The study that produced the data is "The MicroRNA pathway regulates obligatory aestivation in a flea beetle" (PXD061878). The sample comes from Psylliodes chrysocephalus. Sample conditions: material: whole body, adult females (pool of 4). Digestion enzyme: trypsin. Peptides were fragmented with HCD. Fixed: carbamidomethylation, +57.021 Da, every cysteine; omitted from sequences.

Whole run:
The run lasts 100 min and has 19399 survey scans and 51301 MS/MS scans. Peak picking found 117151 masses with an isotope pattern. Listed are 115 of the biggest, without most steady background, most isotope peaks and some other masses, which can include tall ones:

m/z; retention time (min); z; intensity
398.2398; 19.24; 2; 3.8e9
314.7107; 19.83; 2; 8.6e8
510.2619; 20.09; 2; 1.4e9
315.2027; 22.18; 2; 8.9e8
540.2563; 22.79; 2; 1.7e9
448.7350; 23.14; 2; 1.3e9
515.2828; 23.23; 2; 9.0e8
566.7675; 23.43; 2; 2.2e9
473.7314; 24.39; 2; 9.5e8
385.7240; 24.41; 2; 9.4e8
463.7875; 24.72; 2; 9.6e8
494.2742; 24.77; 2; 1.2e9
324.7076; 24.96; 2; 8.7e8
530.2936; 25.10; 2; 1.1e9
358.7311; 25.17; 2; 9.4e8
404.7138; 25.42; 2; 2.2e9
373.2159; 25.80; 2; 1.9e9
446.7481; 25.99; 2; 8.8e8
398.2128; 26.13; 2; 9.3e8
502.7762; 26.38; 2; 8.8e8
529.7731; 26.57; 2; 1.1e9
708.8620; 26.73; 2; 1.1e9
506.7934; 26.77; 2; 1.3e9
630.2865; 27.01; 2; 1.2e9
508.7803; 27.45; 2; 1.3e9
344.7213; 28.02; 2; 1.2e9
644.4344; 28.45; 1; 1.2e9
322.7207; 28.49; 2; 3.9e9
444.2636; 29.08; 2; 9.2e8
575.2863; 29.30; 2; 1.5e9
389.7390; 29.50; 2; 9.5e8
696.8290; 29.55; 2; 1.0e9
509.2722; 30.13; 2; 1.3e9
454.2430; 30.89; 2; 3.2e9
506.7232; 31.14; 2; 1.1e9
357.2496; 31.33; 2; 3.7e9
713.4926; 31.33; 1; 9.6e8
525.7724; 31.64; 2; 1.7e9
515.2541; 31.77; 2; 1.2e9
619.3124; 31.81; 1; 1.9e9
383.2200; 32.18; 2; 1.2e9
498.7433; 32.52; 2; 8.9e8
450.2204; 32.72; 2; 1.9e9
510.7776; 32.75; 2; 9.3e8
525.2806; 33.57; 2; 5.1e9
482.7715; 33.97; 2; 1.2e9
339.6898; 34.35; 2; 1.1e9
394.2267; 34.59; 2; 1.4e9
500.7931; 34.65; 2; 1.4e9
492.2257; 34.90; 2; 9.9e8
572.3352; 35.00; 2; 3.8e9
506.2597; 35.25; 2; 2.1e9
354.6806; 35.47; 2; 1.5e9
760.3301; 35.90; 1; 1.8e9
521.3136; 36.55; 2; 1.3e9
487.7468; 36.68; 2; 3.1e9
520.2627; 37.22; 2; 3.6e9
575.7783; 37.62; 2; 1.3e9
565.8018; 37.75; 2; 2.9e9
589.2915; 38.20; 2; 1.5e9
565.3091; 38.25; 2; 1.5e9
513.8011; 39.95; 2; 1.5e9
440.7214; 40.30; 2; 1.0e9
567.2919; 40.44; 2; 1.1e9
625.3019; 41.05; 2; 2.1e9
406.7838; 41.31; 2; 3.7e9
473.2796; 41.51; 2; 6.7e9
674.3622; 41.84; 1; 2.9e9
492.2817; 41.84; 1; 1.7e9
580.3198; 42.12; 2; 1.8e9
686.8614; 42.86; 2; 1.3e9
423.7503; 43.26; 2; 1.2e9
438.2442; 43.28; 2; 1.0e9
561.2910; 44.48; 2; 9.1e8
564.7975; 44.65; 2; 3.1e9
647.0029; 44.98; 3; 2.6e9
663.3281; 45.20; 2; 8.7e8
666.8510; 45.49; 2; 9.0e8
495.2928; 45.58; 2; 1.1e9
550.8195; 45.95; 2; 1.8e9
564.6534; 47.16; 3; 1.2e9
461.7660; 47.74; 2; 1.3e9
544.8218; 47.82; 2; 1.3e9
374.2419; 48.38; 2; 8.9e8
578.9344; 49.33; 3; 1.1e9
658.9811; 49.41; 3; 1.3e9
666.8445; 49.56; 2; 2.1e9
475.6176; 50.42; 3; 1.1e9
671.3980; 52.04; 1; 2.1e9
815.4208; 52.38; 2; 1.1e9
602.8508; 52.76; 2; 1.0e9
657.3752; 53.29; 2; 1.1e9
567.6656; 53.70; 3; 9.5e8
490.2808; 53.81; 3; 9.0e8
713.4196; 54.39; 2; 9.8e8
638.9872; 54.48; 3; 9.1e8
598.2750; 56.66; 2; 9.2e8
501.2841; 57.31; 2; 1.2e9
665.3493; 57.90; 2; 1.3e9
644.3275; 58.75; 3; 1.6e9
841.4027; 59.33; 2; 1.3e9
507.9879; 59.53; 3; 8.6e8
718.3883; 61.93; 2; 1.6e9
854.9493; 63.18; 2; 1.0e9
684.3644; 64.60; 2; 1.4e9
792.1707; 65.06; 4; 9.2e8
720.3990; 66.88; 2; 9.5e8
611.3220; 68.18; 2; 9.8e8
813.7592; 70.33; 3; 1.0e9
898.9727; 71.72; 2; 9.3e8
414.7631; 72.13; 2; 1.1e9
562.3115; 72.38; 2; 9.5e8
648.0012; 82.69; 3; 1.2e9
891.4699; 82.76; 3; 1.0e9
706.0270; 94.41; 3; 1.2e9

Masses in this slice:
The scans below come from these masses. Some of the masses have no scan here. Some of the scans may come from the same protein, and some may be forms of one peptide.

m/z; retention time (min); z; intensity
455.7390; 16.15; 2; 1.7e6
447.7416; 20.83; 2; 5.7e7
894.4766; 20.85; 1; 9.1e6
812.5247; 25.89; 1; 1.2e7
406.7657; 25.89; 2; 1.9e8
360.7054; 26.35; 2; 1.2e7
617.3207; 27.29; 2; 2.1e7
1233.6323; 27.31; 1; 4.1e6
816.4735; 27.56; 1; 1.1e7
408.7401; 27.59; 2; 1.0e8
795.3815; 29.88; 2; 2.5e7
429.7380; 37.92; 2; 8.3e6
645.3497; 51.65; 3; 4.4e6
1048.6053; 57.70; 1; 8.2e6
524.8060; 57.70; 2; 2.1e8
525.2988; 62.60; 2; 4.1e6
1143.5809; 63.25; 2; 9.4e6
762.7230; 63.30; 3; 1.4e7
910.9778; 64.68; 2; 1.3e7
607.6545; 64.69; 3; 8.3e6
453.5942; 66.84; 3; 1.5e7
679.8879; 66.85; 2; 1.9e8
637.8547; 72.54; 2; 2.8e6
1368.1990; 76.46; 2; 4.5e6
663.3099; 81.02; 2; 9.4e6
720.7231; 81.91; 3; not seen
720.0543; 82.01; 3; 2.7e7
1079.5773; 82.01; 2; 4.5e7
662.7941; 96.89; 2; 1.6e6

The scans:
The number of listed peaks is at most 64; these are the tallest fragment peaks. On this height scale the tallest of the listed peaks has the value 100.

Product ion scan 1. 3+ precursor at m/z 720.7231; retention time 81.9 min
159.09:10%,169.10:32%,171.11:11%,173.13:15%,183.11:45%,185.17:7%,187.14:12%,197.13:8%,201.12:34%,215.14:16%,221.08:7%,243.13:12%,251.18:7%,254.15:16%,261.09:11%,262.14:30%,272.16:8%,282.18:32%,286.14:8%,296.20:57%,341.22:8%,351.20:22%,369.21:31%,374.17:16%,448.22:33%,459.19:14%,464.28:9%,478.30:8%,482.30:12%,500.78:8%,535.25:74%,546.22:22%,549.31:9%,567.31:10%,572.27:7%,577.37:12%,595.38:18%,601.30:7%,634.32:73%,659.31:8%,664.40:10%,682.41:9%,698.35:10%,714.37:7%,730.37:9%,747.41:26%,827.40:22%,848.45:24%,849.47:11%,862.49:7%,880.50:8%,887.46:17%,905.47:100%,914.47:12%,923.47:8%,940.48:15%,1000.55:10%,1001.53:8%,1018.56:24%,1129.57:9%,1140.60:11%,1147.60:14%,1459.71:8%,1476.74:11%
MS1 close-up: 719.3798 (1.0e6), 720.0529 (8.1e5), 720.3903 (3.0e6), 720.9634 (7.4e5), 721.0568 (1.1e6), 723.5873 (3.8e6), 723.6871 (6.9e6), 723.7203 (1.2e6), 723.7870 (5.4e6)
Proposed sequence: VTLPALSPTMELGTIVSWDK via the M+2 peak (confidence 99%)
Protein: dihydrolipoyllysine-residue acetyltransferase (PSYICH_LOCUS13433, A0A9P0D801)
Annotated peaks:
mz,ion
159.09,Imm-W
169.10,int. PA
171.11,int. LG
173.13,a2
183.11,b2-H2O
187.14,int. TL-CO
197.13,int. TL-H2O
201.12,b2
215.14,int. TL
243.13,int. EL
254.15,int. ALS-H2O
261.09,int. ME
262.14,y2
272.16,int. ALS
282.18,int. LPA
286.14,int. SPT
296.20,b3-H2O
369.21,int. PALS
448.22,y3
459.19,int. PTME
464.28,b5-H2O
482.30,b5
500.78,y9-H2O²⁺
535.25,y4
567.31,int. PALSPT
572.27,int. PTMEL
577.37,b6-H2O
595.38,b6
634.32,y5
664.40,b7-H2O
682.41,b7
714.37,precursor-NH3³⁺
730.37,y6-NH3
747.41,y6
848.45,y7
887.46,y8-H2O
905.47,y8
914.47,y17-NH3²⁺
1000.55,y9-H2O
1001.53,y9-NH3
1018.56,y9
1140.60,b11
1147.60,y10
1459.71,y13-NH3
1476.74,y13

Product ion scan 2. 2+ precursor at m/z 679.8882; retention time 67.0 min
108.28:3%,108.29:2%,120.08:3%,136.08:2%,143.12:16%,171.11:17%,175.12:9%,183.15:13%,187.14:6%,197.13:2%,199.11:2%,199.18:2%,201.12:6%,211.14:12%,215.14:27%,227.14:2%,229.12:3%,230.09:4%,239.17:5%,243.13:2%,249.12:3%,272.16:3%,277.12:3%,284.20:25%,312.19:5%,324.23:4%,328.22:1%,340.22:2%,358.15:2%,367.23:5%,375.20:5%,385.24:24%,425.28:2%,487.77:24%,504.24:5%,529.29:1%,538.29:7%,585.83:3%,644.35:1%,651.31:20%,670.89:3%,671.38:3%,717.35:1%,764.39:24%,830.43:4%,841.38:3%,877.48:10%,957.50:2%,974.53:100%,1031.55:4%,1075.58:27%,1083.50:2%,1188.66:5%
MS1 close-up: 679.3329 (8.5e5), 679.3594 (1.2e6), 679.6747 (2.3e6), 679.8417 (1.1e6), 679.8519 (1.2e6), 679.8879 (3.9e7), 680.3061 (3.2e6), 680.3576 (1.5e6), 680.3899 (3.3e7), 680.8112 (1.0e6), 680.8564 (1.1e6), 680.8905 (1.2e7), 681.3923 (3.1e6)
Proposed sequence: GLITPIIFEAER (confidence 99%)
Protein: dihydrolipoyllysine-residue acetyltransferase (PSYICH_LOCUS13433, A0A9P0D801)
Annotated peaks:
mz,ion
120.08,Imm-F
143.12,a2
171.11,b2
175.12,y1
183.15,int. PI-CO
187.14,int. IT-CO
197.13,int. IT-H2O
199.11,int. TP
211.14,int. PI
215.14,int. IT
249.12,int. FE-CO
277.12,int. FE
284.20,b3
312.19,int. ITP
324.23,int. PII
328.22,int. LIT
367.23,b4-H2O
375.20,y3
385.24,b4
425.28,int. LITP
487.77,y8²⁺
504.24,y4
529.29,y9-H2O²⁺
538.29,y9²⁺
585.83,y10-H2O²⁺
651.31,y5
764.39,y6
877.48,y7
957.50,y8-NH3
974.53,y8
1075.58,y9
1188.66,y10

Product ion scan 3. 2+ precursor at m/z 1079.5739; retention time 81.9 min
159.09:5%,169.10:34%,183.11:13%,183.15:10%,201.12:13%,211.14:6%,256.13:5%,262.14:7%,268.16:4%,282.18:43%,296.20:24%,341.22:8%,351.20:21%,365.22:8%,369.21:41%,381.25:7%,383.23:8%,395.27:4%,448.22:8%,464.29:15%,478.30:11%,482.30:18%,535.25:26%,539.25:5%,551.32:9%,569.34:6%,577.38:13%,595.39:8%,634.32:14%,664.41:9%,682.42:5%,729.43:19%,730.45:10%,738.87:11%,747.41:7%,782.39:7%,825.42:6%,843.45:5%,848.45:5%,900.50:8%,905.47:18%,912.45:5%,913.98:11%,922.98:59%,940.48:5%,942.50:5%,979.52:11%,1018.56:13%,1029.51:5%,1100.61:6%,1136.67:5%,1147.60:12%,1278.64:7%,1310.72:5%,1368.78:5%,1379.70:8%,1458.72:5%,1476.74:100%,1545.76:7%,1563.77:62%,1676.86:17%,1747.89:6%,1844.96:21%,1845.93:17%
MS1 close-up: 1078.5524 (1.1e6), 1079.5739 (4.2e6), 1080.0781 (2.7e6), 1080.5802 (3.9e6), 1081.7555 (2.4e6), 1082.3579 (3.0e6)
Proposed sequence: VTLPALSPTMELGTIVSWDK (confidence 99%)
Protein: dihydrolipoyllysine-residue acetyltransferase (PSYICH_LOCUS13433, A0A9P0D801)
Annotated peaks:
mz,ion
159.09,Imm-W
169.10,int. PA
183.11,b2-H2O
183.15,int. LP-CO
201.12,b2
211.14,int. LP
262.14,y2
282.18,int. LPA
296.20,b3-H2O
369.21,int. PALS
383.23,int. TLPA
395.27,int. LPAL
448.22,y3
464.29,b5-H2O
482.30,b5
535.25,y4
577.38,b6-H2O
595.39,b6
634.32,y5
664.41,b7-H2O
682.42,b7
738.87,y13²⁺
747.41,y6
782.39,y14²⁺
848.45,y7
905.47,y8
913.98,y17-H2O²⁺
922.98,y17²⁺
979.52,y18²⁺
1018.56,y9
1147.60,y10
1278.64,y11
1379.70,y12
1458.72,y13-H2O
1476.74,y13
1545.76,y14-H2O
1563.77,y14
1676.86,y15
1747.89,y16
1844.96,y17

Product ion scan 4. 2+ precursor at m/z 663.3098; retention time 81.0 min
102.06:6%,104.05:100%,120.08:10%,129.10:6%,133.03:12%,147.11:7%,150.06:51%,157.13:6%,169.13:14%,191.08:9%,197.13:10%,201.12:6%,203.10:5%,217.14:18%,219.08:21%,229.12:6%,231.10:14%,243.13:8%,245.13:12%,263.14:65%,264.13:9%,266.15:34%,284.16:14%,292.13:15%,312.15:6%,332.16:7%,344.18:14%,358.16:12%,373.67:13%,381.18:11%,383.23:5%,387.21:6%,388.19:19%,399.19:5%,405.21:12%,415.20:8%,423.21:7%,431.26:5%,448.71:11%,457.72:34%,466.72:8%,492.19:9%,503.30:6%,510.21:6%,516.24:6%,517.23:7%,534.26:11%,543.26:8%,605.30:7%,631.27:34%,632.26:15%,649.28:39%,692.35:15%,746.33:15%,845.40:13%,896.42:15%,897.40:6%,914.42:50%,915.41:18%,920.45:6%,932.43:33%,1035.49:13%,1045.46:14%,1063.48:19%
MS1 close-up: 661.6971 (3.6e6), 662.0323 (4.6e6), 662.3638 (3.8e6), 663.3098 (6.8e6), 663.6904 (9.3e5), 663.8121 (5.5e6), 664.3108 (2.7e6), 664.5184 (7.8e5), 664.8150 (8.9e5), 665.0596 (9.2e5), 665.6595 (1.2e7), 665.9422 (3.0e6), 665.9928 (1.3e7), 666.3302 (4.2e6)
Proposed sequence: QYLEDPVSMIM (confidence 99%)
Protein: dihydrolipoyllysine-residue acetyltransferase (PSYICH_LOCUS13433, A0A9P0D801)
Annotated peaks:
mz,ion
102.06,Imm-E
104.05,Imm-M
150.06,y1
169.13,int. PV-CO
191.08,int. SM-CO
197.13,int. PV
219.08,int. SM
243.13,int. LE
245.13,y2-H2O
263.14,y2
264.13,a2
266.15,int. PVS-H2O
284.16,int. PVS
292.13,b2
312.15,int. DPV
332.16,int. SMI
358.16,int. LED
387.21,b3-H2O
388.19,b3-NH3
399.19,int. DPVS
405.21,b3
415.20,int. PVSM
516.24,b4-H2O
517.23,b4-NH3
534.26,b4
631.27,b5-H2O
632.26,b5-NH3
649.28,b5
746.33,b6
845.40,b7
914.42,b8-H2O
915.41,b8-NH3
932.43,b8
1035.49,a9
1045.46,b9-H2O
1063.48,b9

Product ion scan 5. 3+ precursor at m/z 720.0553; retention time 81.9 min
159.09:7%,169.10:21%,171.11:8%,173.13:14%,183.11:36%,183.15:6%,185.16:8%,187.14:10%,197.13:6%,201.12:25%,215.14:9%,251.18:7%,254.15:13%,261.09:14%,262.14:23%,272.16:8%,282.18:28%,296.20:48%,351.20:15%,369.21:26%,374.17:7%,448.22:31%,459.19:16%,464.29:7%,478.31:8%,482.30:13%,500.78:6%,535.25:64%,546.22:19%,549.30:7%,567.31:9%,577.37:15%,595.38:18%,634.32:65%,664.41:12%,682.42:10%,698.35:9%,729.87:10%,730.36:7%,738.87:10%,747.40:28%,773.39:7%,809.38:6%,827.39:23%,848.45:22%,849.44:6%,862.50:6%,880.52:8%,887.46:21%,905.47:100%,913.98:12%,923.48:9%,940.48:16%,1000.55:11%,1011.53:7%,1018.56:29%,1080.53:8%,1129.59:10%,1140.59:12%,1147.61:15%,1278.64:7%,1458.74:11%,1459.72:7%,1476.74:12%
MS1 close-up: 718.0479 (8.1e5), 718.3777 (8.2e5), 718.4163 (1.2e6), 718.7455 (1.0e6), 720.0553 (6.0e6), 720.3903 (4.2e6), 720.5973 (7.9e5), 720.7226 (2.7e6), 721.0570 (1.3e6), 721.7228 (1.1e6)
The same neutral mass as scan 3, in a different charge state and at about the same time. Recurring here: scan 3's y6, y7, y8, y9, y10, y11, y13 and y13²⁺.
Proposed sequence: VTLPALSPTMELGTIVSWDK (confidence 99%)
Protein: dihydrolipoyllysine-residue acetyltransferase (PSYICH_LOCUS13433, A0A9P0D801)
Annotated peaks:
mz,ion
159.09,Imm-W
169.10,int. PA
171.11,int. LG
173.13,a2
183.11,b2-H2O
187.14,int. TL-CO
197.13,int. TL-H2O
201.12,b2
215.14,int. TL
254.15,int. ALS-H2O
261.09,int. ME
262.14,y2
272.16,int. ALS
282.18,int. LPA
296.20,b3-H2O
369.21,int. PALS
374.17,int. MEL
448.22,y3
459.19,int. PTME
464.29,b5-H2O
482.30,b5
500.78,y9-H2O²⁺
535.25,y4
577.37,b6-H2O
595.38,b6
634.32,y5
664.41,b7-H2O
682.42,b7
729.87,y13-H2O²⁺
730.36,y13-NH3²⁺
738.87,y13²⁺
747.40,y6
773.39,y14-H2O²⁺
848.45,y7
862.50,b9-H2O
880.52,b9
887.46,y8-H2O
905.47,y8
913.98,y17-H2O²⁺
1000.55,y9-H2O
1018.56,y9
1129.59,y10-H2O
1140.59,b11
1147.61,y10
1278.64,y11
1458.74,y13-H2O
1459.72,y13-NH3
1476.74,y13

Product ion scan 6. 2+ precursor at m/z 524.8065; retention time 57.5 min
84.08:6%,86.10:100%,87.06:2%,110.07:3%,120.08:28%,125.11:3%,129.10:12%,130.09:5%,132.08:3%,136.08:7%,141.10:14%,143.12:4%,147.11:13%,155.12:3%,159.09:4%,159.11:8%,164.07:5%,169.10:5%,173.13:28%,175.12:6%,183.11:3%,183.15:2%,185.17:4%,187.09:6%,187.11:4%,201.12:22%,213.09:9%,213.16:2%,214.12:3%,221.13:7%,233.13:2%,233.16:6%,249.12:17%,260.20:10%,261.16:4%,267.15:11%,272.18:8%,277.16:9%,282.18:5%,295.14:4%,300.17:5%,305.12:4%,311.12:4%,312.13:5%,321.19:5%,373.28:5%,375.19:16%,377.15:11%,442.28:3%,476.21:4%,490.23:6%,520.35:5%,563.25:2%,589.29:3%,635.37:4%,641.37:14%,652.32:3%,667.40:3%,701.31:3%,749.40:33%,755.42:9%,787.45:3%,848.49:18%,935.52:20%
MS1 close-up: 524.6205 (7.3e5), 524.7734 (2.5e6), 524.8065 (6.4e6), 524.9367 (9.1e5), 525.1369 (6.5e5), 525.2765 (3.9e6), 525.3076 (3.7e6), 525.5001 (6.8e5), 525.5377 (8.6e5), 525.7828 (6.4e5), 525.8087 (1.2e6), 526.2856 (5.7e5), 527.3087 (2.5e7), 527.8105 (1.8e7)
Proposed sequence: LSVNDFIIK (confidence 99%)
Protein: dihydrolipoyllysine-residue acetyltransferase (PSYICH_LOCUS13433, A0A9P0D801)
Annotated peaks:
mz,ion
84.08,Imm-K-NH3
86.10,Imm-L/I
87.06,Imm-N
120.08,Imm-F
129.10,y1-H2O
130.09,y1-NH3
147.11,y1
159.11,int. SV-CO
169.10,int. SV-H2O
173.13,a2
183.11,b2-H2O
187.11,int. SV
201.12,b2
214.12,int. VN
233.16,int. FI-CO
260.20,y2
261.16,int. FI
282.18,b3-H2O
373.28,y3
377.15,int. NDF
476.21,int. VNDF
490.23,int. NDFI
520.35,y4
635.37,y5
848.49,y7
935.52,y8

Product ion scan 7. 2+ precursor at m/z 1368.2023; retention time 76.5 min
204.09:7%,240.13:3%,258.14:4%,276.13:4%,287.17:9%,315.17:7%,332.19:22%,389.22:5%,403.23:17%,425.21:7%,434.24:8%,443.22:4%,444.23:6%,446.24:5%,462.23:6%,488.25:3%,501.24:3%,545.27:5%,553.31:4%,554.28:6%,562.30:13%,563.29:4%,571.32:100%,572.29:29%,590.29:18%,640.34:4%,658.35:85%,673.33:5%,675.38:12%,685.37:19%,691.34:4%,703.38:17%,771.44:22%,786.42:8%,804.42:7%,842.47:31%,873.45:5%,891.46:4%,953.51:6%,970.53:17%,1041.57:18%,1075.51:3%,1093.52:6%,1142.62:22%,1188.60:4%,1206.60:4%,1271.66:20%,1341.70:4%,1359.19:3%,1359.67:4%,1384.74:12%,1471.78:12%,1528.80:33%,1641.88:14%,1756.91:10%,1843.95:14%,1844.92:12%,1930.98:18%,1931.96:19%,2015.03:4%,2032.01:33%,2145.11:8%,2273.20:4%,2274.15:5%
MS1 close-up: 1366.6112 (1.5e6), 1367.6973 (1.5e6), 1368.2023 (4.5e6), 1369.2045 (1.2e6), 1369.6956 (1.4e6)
Proposed sequence: GSGLFGAITSSDLGSLETAQALSPAAGQK via the M+1 peak (confidence 99%)
Protein: dihydrolipoyllysine-residue acetyltransferase (PSYICH_LOCUS13433, A0A9P0D801)
Annotated peaks:
mz,ion
240.13,int. PAA
258.14,y2-NH3
276.13,int. FGA
287.17,a4
315.17,b4
332.19,y3
389.22,int. LFGA
403.23,y4
425.21,int. PAAGQ
434.24,a5
444.23,b5-H2O
462.23,b5
501.24,b6-H2O
562.30,a7
571.32,y6
572.29,b7-H2O
590.29,b7
640.34,y7-H2O
658.35,y7
675.38,a8
685.37,b8-H2O
703.38,b8
771.44,y8
786.42,b9-H2O
804.42,b9
842.47,y9
873.45,b10-H2O
891.46,b10
953.51,y10-NH3
970.53,y10
1041.57,y11
1075.51,b12-H2O
1093.52,b12
1142.62,y12
1188.60,b13-H2O
1206.60,b13
1271.66,y13
1359.19,precursor-NH3²⁺
1384.74,y14
1471.78,y15
1528.80,y16
1641.88,y17
1756.91,y18
1843.95,y19
1930.98,y20
2032.01,y21
2145.11,y22

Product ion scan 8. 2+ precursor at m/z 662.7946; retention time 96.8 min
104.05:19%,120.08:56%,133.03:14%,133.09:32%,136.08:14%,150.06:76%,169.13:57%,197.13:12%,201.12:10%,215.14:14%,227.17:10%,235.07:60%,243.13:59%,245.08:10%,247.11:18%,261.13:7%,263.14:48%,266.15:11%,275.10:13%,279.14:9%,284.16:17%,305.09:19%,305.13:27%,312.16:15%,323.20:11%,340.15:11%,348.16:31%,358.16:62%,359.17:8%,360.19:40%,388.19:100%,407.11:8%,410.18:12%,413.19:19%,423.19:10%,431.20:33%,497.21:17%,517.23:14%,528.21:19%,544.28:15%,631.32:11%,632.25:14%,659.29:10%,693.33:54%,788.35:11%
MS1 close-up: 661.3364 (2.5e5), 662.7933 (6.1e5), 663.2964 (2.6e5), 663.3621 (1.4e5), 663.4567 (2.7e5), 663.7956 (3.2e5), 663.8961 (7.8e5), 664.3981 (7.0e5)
Proposed sequence: (pyro)-QYLEDPVSM(ox)IM (confidence 98%)
Protein: dihydrolipoyllysine-residue acetyltransferase (PSYICH_LOCUS13433, A0A9P0D801)
Annotated peaks:
mz,ion
104.05,Imm-M
136.08,Imm-Y
150.06,y1
247.11,a2
263.14,y2
266.15,int. PVS-H2O
275.10,b2
284.16,int. PVS
312.16,int. DPV
340.15,int. LED-H2O
348.16,int. SM(ox)I
358.16,int. LED
360.19,a3
388.19,b3
410.18,y3
431.20,int. PVSM(ox)
497.21,y4
517.23,b4
632.25,b5
693.33,y6

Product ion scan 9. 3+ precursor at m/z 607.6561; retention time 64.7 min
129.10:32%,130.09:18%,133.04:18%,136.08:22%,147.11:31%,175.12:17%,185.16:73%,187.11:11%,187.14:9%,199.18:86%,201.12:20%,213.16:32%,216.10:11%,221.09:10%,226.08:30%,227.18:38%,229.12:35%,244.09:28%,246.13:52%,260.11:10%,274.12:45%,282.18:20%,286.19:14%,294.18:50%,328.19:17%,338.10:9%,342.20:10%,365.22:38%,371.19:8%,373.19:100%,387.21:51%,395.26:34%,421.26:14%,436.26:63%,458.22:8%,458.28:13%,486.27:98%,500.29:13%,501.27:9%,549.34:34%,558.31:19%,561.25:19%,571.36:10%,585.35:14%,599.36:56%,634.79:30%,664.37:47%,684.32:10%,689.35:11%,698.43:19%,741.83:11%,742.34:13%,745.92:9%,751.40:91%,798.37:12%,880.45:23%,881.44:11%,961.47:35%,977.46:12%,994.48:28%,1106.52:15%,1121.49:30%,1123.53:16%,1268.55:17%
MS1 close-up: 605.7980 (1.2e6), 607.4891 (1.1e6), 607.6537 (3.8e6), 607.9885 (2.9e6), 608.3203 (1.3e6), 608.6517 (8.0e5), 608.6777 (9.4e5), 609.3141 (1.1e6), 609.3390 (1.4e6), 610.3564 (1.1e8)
Proposed sequence: LVCIIVENESDIAAFK (confidence 99%)
Protein: dihydrolipoyllysine-residue acetyltransferase (PSYICH_LOCUS13433, A0A9P0D801)
Annotated peaks:
mz,ion
129.10,y1-H2O
130.09,y1-NH3
133.04,Imm-C(cam)
147.11,y1
185.16,a2
201.12,int. VE-CO
213.16,b2
216.10,int. EN-CO
226.08,int. EN-H2O
229.12,int. VE
244.09,int. EN
246.13,int. CI-CO
260.11,int. VC
274.12,int. CI
294.18,y2
342.20,int. IVE
365.22,y3
371.19,int. DIAA
373.19,b3
387.21,int. CII
436.26,y4
458.28,a4
486.27,b4
549.34,y5
571.36,a5
599.36,b5
664.37,y6
698.43,b6
751.40,y7
880.45,y8
977.46,y9-NH3
994.48,y9
1123.53,y10
Likely interfering peptide: LILDVFCGSQMHFVR [z=3] - y1 175.12, b2 227.18, y3 421.26, y4 558.31, y8 961.47, y9 1121.49

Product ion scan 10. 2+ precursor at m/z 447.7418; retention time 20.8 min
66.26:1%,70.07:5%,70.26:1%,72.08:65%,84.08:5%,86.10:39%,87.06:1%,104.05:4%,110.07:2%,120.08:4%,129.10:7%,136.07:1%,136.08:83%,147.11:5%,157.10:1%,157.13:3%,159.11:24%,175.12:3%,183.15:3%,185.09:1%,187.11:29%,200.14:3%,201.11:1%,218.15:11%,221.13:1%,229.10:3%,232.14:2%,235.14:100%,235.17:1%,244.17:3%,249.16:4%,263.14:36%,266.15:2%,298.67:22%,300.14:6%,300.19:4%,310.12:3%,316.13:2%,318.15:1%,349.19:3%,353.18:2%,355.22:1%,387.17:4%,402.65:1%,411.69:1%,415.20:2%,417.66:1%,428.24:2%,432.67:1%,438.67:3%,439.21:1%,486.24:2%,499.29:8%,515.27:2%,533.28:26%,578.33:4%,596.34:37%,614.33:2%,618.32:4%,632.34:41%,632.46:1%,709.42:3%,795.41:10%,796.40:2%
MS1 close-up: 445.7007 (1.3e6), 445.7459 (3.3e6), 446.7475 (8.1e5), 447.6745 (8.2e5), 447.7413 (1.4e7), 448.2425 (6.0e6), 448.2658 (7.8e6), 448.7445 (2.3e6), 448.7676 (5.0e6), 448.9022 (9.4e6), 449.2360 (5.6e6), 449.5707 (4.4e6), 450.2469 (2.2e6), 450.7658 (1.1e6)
Proposed sequence: VYVSPMAK (confidence 99%)
Protein: dihydrolipoyllysine-residue acetyltransferase (PSYICH_LOCUS13433, A0A9P0D801)
Annotated peaks:
mz,ion
70.07,Imm-P
72.08,Imm-V
84.08,Imm-K-NH3
104.05,Imm-M
129.10,y1-H2O
136.08,Imm-Y
147.11,y1
157.10,int. SP-CO
185.09,int. SP
200.14,y2-H2O
201.11,int. PM-CO
218.15,y2
229.10,int. PM
235.14,a2
263.14,b2
300.14,int. PMA
316.13,int. SPM
349.19,y3
387.17,int. SPMA
415.20,int. VSPM
428.24,y4-H2O
515.27,y5-H2O
533.28,y5
632.34,y6
795.41,y7
Likely interfering peptide: SVIPPGTPK [z=2] - b2 187.11, y2 244.17, b3 300.19, y5 499.29, y6 596.34, y7 709.42

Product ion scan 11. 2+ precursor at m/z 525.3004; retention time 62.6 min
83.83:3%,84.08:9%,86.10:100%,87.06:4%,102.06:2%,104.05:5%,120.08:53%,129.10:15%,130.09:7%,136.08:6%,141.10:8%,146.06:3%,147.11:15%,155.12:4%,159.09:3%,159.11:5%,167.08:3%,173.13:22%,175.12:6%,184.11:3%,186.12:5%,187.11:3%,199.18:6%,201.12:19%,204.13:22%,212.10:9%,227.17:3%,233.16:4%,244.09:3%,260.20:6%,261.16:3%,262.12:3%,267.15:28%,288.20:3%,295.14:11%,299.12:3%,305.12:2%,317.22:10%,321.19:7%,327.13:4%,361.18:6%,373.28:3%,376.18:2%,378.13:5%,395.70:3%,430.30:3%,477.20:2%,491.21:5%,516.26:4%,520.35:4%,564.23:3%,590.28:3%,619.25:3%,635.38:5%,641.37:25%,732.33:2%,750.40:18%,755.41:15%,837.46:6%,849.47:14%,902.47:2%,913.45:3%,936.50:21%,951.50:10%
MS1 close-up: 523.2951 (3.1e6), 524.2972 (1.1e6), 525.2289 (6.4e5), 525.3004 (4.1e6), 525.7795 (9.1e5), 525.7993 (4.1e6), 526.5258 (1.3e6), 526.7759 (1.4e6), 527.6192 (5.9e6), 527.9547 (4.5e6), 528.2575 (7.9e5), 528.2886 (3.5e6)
Relative to scan 6, the neutral mass is about 0.99 Da heavier. Shared peaks include scan 6's b2, y1, y2, y3, y4 and y5. Shifted by that mass: that scan's y7 to 849.47, y8 to 936.50.
Proposed sequence: LSVN(deam)DFIIK (confidence 99%)
Protein: dihydrolipoyllysine-residue acetyltransferase (PSYICH_LOCUS13433, A0A9P0D801)
Annotated peaks:
mz,ion
84.08,Imm-K-NH3
86.10,Imm-L/I
120.08,Imm-F
129.10,y1-H2O
130.09,y1-NH3
147.11,y1
159.11,int. SV-CO
173.13,a2
187.11,int. SV
199.18,int. II-CO
201.12,b2
227.17,int. II
233.16,int. FI-CO
260.20,y2
261.16,int. FI
373.28,y3
376.18,int. DFI
378.13,int. N(deam)DF
520.35,y4
635.38,y5
750.40,y6
849.47,y7
936.50,y8

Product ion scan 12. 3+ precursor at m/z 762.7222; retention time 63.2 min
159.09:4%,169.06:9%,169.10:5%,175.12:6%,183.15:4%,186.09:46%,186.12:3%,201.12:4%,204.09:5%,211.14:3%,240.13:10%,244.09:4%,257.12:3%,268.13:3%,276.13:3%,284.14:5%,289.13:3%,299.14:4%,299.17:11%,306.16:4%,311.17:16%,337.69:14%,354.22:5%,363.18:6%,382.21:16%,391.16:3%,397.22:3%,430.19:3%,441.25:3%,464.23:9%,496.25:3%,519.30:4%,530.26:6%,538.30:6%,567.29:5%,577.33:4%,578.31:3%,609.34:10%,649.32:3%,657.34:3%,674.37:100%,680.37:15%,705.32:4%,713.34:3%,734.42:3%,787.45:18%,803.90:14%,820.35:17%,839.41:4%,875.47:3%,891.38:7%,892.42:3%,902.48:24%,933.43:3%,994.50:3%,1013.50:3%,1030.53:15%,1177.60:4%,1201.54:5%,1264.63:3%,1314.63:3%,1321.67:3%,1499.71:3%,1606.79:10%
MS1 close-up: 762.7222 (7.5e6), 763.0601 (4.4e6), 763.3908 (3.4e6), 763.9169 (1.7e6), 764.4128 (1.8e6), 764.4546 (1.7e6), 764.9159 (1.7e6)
Proposed sequence: GQLPAAAAPSTGSFQDIPLTGMR (confidence 99%)
Protein: dihydrolipoyllysine-residue acetyltransferase (PSYICH_LOCUS13433, A0A9P0D801)
Annotated peaks:
mz,ion
169.06,b2-NH3
169.10,int. PA
175.12,y1
183.15,int. LP-CO
186.09,b2
211.14,int. LP
240.13,int. PAA
244.09,int. QD
276.13,int. FQ
289.13,y2-NH3
299.17,b3
306.16,y2
311.17,int. PAAA
337.69,y6²⁺
363.18,y3
382.21,int. PAAAA
391.16,int. FQD
430.19,int. PSTGS
464.23,y4
538.30,b6
609.34,b7
657.34,y6-NH3
674.37,y6
680.37,b8
787.45,y7
803.90,y15²⁺
839.41,y16²⁺
902.48,y8
994.50,y20²⁺
1013.50,y9-NH3
1030.53,y9
1177.60,y10
1264.63,y11
1499.71,b16
1606.79,y15

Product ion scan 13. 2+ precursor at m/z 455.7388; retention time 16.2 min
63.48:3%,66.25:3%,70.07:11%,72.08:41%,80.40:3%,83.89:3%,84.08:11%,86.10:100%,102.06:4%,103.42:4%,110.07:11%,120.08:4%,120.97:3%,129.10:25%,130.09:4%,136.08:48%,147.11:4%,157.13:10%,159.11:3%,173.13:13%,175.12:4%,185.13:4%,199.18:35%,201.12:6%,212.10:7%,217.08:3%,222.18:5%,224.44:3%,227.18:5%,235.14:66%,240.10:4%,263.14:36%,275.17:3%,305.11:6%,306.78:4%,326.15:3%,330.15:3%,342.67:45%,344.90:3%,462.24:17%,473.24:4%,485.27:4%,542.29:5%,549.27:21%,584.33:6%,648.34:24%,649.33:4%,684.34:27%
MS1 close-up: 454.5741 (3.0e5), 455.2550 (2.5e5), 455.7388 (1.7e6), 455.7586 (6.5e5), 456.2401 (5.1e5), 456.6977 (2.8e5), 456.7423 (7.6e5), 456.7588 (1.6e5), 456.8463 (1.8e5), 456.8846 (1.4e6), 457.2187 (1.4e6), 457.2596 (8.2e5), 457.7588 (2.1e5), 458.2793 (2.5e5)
Compared with scan 10, this peptide measures about 15.99 Da heavier. Shared peaks include scan 10's b2 and y1. Shifted by that mass: scan 10's y5 to 549.27, y6 to 648.34.
Proposed sequence: VYVSPM(ox)AK (confidence 95%)
Protein: dihydrolipoyllysine-residue acetyltransferase (PSYICH_LOCUS13433, A0A9P0D801)
Annotated peaks:
mz,ion
70.07,Imm-P
72.08,Imm-V
84.08,Imm-K-NH3
129.10,y1-H2O
130.09,y1-NH3
136.08,Imm-Y
147.11,y1
201.12,y2-NH3
235.14,a2
263.14,b2
462.24,y4
549.27,y5
648.34,y6

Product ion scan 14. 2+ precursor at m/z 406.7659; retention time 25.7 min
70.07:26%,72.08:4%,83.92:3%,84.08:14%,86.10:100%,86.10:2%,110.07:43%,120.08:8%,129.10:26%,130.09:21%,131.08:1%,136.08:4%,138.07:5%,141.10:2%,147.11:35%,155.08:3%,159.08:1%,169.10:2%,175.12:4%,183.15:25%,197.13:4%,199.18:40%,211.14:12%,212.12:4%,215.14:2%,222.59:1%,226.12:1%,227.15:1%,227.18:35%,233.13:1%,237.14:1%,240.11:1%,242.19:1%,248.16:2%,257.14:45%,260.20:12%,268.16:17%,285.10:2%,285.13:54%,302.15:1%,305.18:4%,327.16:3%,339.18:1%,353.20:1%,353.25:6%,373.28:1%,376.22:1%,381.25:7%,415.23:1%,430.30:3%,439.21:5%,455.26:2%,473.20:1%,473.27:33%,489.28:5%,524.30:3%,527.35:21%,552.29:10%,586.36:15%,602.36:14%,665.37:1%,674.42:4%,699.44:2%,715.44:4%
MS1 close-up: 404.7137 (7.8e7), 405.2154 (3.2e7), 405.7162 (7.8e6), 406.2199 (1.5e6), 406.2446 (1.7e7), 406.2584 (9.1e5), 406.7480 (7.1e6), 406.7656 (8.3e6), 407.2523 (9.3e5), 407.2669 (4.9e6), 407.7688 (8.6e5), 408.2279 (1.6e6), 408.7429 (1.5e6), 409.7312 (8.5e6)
Proposed sequence: ILIPAGTK (confidence 99%)
Protein: dihydrolipoyllysine-residue acetyltransferase (PSYICH_LOCUS13433, A0A9P0D801)
Annotated peaks:
mz,ion
70.07,Imm-P
84.08,Imm-K-NH3
86.10,Imm-L/I
129.10,y1-H2O
130.09,y1-NH3
131.08,int. GT-CO
141.10,int. PA-CO
147.11,y1
159.08,int. GT
169.10,int. PA
183.15,int. IP-CO
199.18,a2
211.14,int. IP
226.12,int. PAG
227.18,b2
237.14,y5²⁺
248.16,y2
305.18,y3
327.16,int. PAGT
376.22,y4
455.26,y5-H2O
473.27,y5
586.36,y6
699.44,y7
Likely interfering peptide: HFPGLLK [z=2] - y2 260.20, b2 285.13, y3 373.28, y4 430.30, b4 439.21, y5 527.35, b5 552.29

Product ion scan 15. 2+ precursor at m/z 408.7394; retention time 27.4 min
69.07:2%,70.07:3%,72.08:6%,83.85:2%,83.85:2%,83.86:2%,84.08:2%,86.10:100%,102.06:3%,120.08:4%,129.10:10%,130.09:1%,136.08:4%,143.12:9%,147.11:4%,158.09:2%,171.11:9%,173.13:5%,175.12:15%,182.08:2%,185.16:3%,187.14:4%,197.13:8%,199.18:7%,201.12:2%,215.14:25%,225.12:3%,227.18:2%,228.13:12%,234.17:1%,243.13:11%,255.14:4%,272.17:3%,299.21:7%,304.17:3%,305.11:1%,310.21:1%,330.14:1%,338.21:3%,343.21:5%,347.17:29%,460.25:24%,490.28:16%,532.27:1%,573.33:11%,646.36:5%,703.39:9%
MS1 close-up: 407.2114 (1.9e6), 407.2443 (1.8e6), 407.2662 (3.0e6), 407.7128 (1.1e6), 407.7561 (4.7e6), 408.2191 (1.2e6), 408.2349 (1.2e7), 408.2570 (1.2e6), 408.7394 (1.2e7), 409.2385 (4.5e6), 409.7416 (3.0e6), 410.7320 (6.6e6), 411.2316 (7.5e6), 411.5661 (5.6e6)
Proposed sequence: LGGVFAPR (confidence 90%)
Annotated peaks:
mz,ion
70.07,Imm-P
72.08,Imm-V
86.10,Imm-L/I
120.08,Imm-F
143.12,a2
158.09,y1-NH3
171.11,b2
175.12,y1
228.13,b3
255.14,y2-NH3
272.17,y2
304.17,int. GVF
343.21,y3
490.28,y4
646.36,y6
703.39,y7

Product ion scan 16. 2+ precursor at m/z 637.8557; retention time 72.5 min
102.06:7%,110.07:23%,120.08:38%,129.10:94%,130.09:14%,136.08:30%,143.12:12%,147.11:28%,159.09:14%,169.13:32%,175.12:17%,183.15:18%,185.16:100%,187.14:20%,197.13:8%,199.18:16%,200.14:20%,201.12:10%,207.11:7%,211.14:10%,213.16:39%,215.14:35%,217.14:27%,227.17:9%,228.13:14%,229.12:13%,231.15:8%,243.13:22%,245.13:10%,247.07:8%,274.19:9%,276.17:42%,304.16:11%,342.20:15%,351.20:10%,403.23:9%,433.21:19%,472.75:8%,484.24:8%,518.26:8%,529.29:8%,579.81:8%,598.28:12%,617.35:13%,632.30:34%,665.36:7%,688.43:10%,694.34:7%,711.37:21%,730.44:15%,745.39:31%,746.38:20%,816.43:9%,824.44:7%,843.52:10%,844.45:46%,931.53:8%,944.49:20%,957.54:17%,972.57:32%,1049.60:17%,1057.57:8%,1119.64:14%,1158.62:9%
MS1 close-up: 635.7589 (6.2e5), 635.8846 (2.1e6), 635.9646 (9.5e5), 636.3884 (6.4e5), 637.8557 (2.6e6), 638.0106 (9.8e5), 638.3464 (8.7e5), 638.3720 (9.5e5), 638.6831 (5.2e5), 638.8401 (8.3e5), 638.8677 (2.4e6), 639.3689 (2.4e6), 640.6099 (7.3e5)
Proposed sequence: no reliable match

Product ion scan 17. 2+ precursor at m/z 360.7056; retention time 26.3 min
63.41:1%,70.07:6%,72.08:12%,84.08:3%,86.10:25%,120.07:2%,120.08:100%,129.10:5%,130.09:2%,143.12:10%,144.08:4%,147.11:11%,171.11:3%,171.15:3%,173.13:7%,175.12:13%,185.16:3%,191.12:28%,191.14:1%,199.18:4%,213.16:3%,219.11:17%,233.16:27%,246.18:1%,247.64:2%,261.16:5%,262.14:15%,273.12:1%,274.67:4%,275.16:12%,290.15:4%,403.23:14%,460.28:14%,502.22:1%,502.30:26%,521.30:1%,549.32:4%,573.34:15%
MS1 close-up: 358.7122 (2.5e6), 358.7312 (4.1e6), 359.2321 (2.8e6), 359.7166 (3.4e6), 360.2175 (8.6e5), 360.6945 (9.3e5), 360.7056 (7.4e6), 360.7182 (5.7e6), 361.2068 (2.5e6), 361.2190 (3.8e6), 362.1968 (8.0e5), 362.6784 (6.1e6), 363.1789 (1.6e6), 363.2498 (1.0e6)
Proposed sequence: AFAINGK (confidence 45%); or LGFAANK (confidence 15%)
The evidence is split between these peptides.
Protein: Cytochrome P450 (PSYICH_LOCUS603, A0A9P0CFQ1), if the peptide is right
Annotated peaks for the first candidate:
mz,ion
84.08,Imm-K-NH3
86.10,Imm-L/I
120.08,Imm-F
129.10,y1-H2O
130.09,y1-NH3
147.11,y1
191.12,a2
219.11,b2
403.23,b4
502.30,y5

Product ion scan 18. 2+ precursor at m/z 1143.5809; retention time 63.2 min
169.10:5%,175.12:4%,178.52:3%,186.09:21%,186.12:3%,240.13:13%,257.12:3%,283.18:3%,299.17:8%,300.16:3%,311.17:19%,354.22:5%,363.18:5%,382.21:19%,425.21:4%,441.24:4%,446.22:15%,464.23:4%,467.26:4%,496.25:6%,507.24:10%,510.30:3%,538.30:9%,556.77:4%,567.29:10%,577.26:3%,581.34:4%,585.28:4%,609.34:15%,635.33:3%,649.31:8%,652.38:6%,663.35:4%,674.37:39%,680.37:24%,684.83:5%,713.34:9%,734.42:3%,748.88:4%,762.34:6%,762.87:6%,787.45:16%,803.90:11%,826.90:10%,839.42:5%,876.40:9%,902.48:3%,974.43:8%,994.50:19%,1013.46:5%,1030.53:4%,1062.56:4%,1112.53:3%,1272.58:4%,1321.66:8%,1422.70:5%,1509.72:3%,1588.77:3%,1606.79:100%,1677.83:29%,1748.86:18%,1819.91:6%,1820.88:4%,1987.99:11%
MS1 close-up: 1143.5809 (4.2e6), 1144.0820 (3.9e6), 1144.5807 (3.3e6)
Same neutral mass as scan 12, at another charge and at about the same time. Shared peaks include scan 12's y6, y7, y8, y9, y15, y15²⁺, y16²⁺ and y20²⁺.
Proposed sequence: GQLPAAAAPSTGSFQDIPLTGMR (confidence 99%)
Protein: dihydrolipoyllysine-residue acetyltransferase (PSYICH_LOCUS13433, A0A9P0D801)
Annotated peaks:
mz,ion
169.10,int. PA
175.12,y1
186.09,b2
240.13,int. PAA
299.17,b3
311.17,int. PAAA
363.18,y3
382.21,int. PAAAA
464.23,y4
467.26,b5
510.30,a6
538.30,b6
577.26,int. PSTGSF
581.34,a7
609.34,b7
652.38,a8
663.35,b8-NH3
674.37,y6
680.37,b8
787.45,y7
803.90,y15²⁺
839.42,y16²⁺
902.48,y8
994.50,y20²⁺
1030.53,y9
1321.66,y12
1422.70,y13
1588.77,y15-H2O
1606.79,y15
1677.83,y16
1748.86,y17
1819.91,y18
1987.99,y20

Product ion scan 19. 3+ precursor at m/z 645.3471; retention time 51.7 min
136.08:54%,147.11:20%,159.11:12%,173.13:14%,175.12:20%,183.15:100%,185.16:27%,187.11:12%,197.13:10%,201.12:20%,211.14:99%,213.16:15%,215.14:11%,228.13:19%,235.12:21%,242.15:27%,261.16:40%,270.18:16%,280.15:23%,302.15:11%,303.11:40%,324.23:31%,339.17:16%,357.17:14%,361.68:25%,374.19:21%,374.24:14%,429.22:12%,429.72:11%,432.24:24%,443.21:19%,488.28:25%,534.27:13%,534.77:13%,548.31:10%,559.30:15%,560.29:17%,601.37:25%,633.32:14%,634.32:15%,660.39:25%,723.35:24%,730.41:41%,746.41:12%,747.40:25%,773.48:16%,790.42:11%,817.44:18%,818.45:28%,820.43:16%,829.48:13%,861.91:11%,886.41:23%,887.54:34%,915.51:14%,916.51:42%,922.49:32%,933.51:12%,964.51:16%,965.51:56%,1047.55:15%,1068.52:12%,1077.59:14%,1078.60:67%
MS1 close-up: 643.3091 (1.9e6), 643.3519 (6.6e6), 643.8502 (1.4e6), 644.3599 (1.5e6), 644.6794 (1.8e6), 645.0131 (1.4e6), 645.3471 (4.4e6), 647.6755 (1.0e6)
Proposed sequence: QTIPHYYLSVEININK via the M+2 peak (confidence 98%)
Protein: dihydrolipoyllysine-residue acetyltransferase (PSYICH_LOCUS13433, A0A9P0D801)
Annotated peaks:
mz,ion
136.08,Imm-Y
147.11,y1
261.16,y2
280.15,b5-H2O²⁺
361.68,b6-H2O²⁺
374.24,y3
443.21,b7-H2O²⁺
488.28,y4
559.30,b5-H2O
560.29,b5-NH3
601.37,y5
723.35,b6-NH3
730.41,y6
829.48,y7
886.41,b7-NH3
916.51,y8

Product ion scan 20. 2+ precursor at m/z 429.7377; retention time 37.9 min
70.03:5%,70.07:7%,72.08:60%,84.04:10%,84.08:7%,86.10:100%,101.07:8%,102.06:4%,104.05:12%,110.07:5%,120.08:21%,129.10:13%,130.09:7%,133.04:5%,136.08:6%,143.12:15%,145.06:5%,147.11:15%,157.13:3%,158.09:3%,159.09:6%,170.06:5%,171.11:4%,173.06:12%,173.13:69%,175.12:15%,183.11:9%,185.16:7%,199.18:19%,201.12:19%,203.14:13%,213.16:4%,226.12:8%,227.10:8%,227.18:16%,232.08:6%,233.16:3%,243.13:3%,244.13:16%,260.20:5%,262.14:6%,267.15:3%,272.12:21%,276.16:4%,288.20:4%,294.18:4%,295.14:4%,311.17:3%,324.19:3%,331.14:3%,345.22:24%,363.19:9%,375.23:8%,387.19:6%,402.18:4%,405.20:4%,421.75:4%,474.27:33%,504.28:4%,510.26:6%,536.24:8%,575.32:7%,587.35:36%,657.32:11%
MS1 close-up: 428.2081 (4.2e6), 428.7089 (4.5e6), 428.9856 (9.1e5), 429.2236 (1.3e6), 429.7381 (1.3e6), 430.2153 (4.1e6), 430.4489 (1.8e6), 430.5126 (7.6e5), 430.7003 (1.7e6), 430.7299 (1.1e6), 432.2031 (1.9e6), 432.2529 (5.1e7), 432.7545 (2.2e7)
Proposed sequence: unidentified

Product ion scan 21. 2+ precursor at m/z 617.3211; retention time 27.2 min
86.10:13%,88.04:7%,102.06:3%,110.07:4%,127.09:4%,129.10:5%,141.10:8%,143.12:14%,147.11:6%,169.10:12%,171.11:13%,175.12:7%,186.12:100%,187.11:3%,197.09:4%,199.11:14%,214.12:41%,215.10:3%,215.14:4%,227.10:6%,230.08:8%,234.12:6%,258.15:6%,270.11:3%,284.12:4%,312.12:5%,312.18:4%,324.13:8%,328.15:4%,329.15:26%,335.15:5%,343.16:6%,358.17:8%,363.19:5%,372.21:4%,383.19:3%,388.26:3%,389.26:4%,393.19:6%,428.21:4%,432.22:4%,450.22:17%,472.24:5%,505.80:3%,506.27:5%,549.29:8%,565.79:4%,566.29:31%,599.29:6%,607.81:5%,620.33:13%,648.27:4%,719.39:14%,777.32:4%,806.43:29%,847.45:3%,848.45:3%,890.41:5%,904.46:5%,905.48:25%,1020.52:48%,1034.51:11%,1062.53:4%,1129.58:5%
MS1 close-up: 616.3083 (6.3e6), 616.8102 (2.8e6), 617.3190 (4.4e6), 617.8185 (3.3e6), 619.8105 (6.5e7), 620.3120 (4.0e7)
Proposed sequence: NVDVSVAVSTDK (confidence 99%)
Protein: dihydrolipoyllysine-residue acetyltransferase (PSYICH_LOCUS13433, A0A9P0D801)
Annotated peaks:
mz,ion
88.04,Imm-D
129.10,y1-H2O
143.12,int. VA-CO
147.11,y1
169.10,int. VS-H2O
171.11,int. VA
186.12,a2
187.11,int. VS
197.09,b2-NH3
214.12,b2
215.10,int. VD
258.15,int. SVA
312.12,b3-NH3
329.15,b3
363.19,y3
428.21,b4
450.22,y4
549.29,y5
620.33,y6
719.39,y7
806.43,y8
1020.52,y10

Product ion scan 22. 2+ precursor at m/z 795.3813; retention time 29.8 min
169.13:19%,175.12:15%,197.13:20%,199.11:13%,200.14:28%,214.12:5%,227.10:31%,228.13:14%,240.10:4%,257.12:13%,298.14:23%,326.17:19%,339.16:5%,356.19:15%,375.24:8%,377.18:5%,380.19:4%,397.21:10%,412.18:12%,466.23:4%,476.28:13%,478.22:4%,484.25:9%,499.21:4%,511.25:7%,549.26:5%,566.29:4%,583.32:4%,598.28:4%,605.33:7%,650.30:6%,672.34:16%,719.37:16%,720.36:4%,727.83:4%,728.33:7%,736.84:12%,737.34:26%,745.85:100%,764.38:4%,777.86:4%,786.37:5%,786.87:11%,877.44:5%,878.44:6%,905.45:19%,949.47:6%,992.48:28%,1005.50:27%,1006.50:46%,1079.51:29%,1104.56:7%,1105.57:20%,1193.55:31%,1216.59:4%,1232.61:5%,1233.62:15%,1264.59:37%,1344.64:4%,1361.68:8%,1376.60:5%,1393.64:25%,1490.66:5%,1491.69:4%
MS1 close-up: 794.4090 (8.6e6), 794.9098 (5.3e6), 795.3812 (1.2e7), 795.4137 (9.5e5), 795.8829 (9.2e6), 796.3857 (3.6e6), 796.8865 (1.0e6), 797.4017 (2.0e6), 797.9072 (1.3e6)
Proposed sequence: VPEANSSWNETSIR (confidence 99%)
Protein: dihydrolipoyllysine-residue acetyltransferase (PSYICH_LOCUS13433, A0A9P0D801)
Annotated peaks:
mz,ion
169.13,a2
175.12,y1
197.13,b2
199.11,int. PE-CO
227.10,int. PE
298.14,int. PEA
326.17,b3
375.24,y3
397.21,b4
412.18,int. PEAN
476.28,y4
499.21,int. PEANS
511.25,b5
598.28,b6
605.33,y5
719.37,y6
736.84,y13-H2O²⁺
737.34,y13-NH3²⁺
745.85,y13²⁺
786.37,precursor-H2O²⁺
786.87,precursor-NH3²⁺
905.45,y7
992.48,y8
1079.51,y9
1193.55,y10
1264.59,y11
1376.60,y12-NH3
1393.64,y12
Likely interfering peptide: NIQQVGANLTATSDR [z=2] - b2 228.13, b3 356.19, y3 377.18, y4 478.22, b4 484.25, y5 549.26, b5 583.32, y8 877.44, y10 1005.50, y11 1104.56

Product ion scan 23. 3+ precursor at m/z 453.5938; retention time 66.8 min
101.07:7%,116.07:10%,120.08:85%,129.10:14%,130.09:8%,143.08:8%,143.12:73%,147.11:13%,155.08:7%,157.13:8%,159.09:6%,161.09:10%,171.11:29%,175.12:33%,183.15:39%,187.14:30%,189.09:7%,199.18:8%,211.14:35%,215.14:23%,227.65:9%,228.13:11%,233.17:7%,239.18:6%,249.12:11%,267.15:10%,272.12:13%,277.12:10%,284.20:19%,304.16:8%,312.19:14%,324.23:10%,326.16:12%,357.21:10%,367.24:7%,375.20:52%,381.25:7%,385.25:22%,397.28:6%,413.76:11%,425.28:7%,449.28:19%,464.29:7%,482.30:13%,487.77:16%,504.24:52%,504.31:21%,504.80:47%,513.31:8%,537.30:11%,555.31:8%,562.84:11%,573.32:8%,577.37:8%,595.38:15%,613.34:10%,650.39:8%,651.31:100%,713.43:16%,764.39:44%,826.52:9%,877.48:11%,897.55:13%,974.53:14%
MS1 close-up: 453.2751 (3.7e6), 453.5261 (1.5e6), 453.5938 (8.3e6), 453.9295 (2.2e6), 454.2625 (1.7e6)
Same neutral mass as scan 2, at another charge and at about the same time. Recurring here: scan 2's y1, y3, y4, y5, y6, y7, y8 and y8²⁺.
Proposed sequence: GLITPIIFEAER (confidence 99%)
Protein: dihydrolipoyllysine-residue acetyltransferase (PSYICH_LOCUS13433, A0A9P0D801)
Annotated peaks:
mz,ion
120.08,Imm-F
143.12,a2
171.11,b2
175.12,y1
183.15,int. PI-CO
187.14,int. IT-CO
211.14,int. PI
215.14,int. IT
249.12,int. FE-CO
277.12,int. FE
284.20,b3
304.16,y2
312.19,int. ITP
324.23,int. PII
326.16,y5²⁺
375.20,y3
385.25,b4
425.28,int. LITP
464.29,b5-H2O
482.30,b5
487.77,y8²⁺
504.24,y4
577.37,b6-H2O
595.38,b6
651.31,y5
764.39,y6
877.48,y7
974.53,y8

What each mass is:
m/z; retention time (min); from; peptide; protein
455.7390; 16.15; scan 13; VYVSPM(ox)AK; dihydrolipoyllysine-residue acetyltransferase (A0A9P0D801)
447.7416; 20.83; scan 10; VYVSPMAK; dihydrolipoyllysine-residue acetyltransferase (A0A9P0D801)
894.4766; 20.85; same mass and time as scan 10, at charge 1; VYVSPMAK; dihydrolipoyllysine-residue acetyltransferase (A0A9P0D801)
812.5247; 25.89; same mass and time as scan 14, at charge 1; ILIPAGTK; dihydrolipoyllysine-residue acetyltransferase (A0A9P0D801)
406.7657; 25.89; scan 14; ILIPAGTK; dihydrolipoyllysine-residue acetyltransferase (A0A9P0D801)
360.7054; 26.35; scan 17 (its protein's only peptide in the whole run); AFAINGK (only a guess); Cytochrome P450 (A0A9P0CFQ1), if the peptide is right (rests on one peptide)
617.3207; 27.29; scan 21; NVDVSVAVSTDK; dihydrolipoyllysine-residue acetyltransferase (A0A9P0D801)
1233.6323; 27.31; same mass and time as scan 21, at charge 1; NVDVSVAVSTDK; dihydrolipoyllysine-residue acetyltransferase (A0A9P0D801)
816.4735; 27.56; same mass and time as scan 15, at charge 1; LGGVFAPR; -
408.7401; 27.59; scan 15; LGGVFAPR; -
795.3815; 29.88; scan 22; VPEANSSWNETSIR; dihydrolipoyllysine-residue acetyltransferase (A0A9P0D801)
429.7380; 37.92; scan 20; unassigned; -
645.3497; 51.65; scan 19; QTIPHYYLSVEININK via the M+2 peak; dihydrolipoyllysine-residue acetyltransferase (A0A9P0D801)
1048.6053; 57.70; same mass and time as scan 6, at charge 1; LSVNDFIIK; dihydrolipoyllysine-residue acetyltransferase (A0A9P0D801)
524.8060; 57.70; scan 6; LSVNDFIIK; dihydrolipoyllysine-residue acetyltransferase (A0A9P0D801)
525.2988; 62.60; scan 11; LSVN(deam)DFIIK; dihydrolipoyllysine-residue acetyltransferase (A0A9P0D801)
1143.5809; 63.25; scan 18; GQLPAAAAPSTGSFQDIPLTGMR; dihydrolipoyllysine-residue acetyltransferase (A0A9P0D801)
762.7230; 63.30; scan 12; GQLPAAAAPSTGSFQDIPLTGMR; dihydrolipoyllysine-residue acetyltransferase (A0A9P0D801)
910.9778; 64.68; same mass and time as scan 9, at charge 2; LVCIIVENESDIAAFK; dihydrolipoyllysine-residue acetyltransferase (A0A9P0D801)
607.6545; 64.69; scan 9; LVCIIVENESDIAAFK; dihydrolipoyllysine-residue acetyltransferase (A0A9P0D801)
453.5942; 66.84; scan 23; GLITPIIFEAER; dihydrolipoyllysine-residue acetyltransferase (A0A9P0D801)
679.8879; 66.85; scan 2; GLITPIIFEAER; dihydrolipoyllysine-residue acetyltransferase (A0A9P0D801)
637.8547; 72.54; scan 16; unassigned; -
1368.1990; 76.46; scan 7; GSGLFGAITSSDLGSLETAQALSPAAGQK via the M+1 peak; dihydrolipoyllysine-residue acetyltransferase (A0A9P0D801)
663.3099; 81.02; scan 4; QYLEDPVSMIM; dihydrolipoyllysine-residue acetyltransferase (A0A9P0D801)
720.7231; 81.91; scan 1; VTLPALSPTMELGTIVSWDK via the M+2 peak; dihydrolipoyllysine-residue acetyltransferase (A0A9P0D801)
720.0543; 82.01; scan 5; VTLPALSPTMELGTIVSWDK; dihydrolipoyllysine-residue acetyltransferase (A0A9P0D801)
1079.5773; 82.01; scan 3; VTLPALSPTMELGTIVSWDK; dihydrolipoyllysine-residue acetyltransferase (A0A9P0D801)
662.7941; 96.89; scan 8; (pyro)-QYLEDPVSM(ox)IM; dihydrolipoyllysine-residue acetyltransferase (A0A9P0D801)

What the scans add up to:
- Scans 1, 2, 3, 4, 5, 6, 7, 8, 9, 10, 11, 12, 13, 14, 18, 19, 21, 22 and 23: 12 peptides of dihydrolipoyllysine-residue acetyltransferase (PSYICH_LOCUS13433, A0A9P0D801). These scans cover residues 75-94, 129-136, 143-158, 215-222, 236-287, 299-314, 333-341, 350-363, 367-390 and 497-507 of its 507 residues.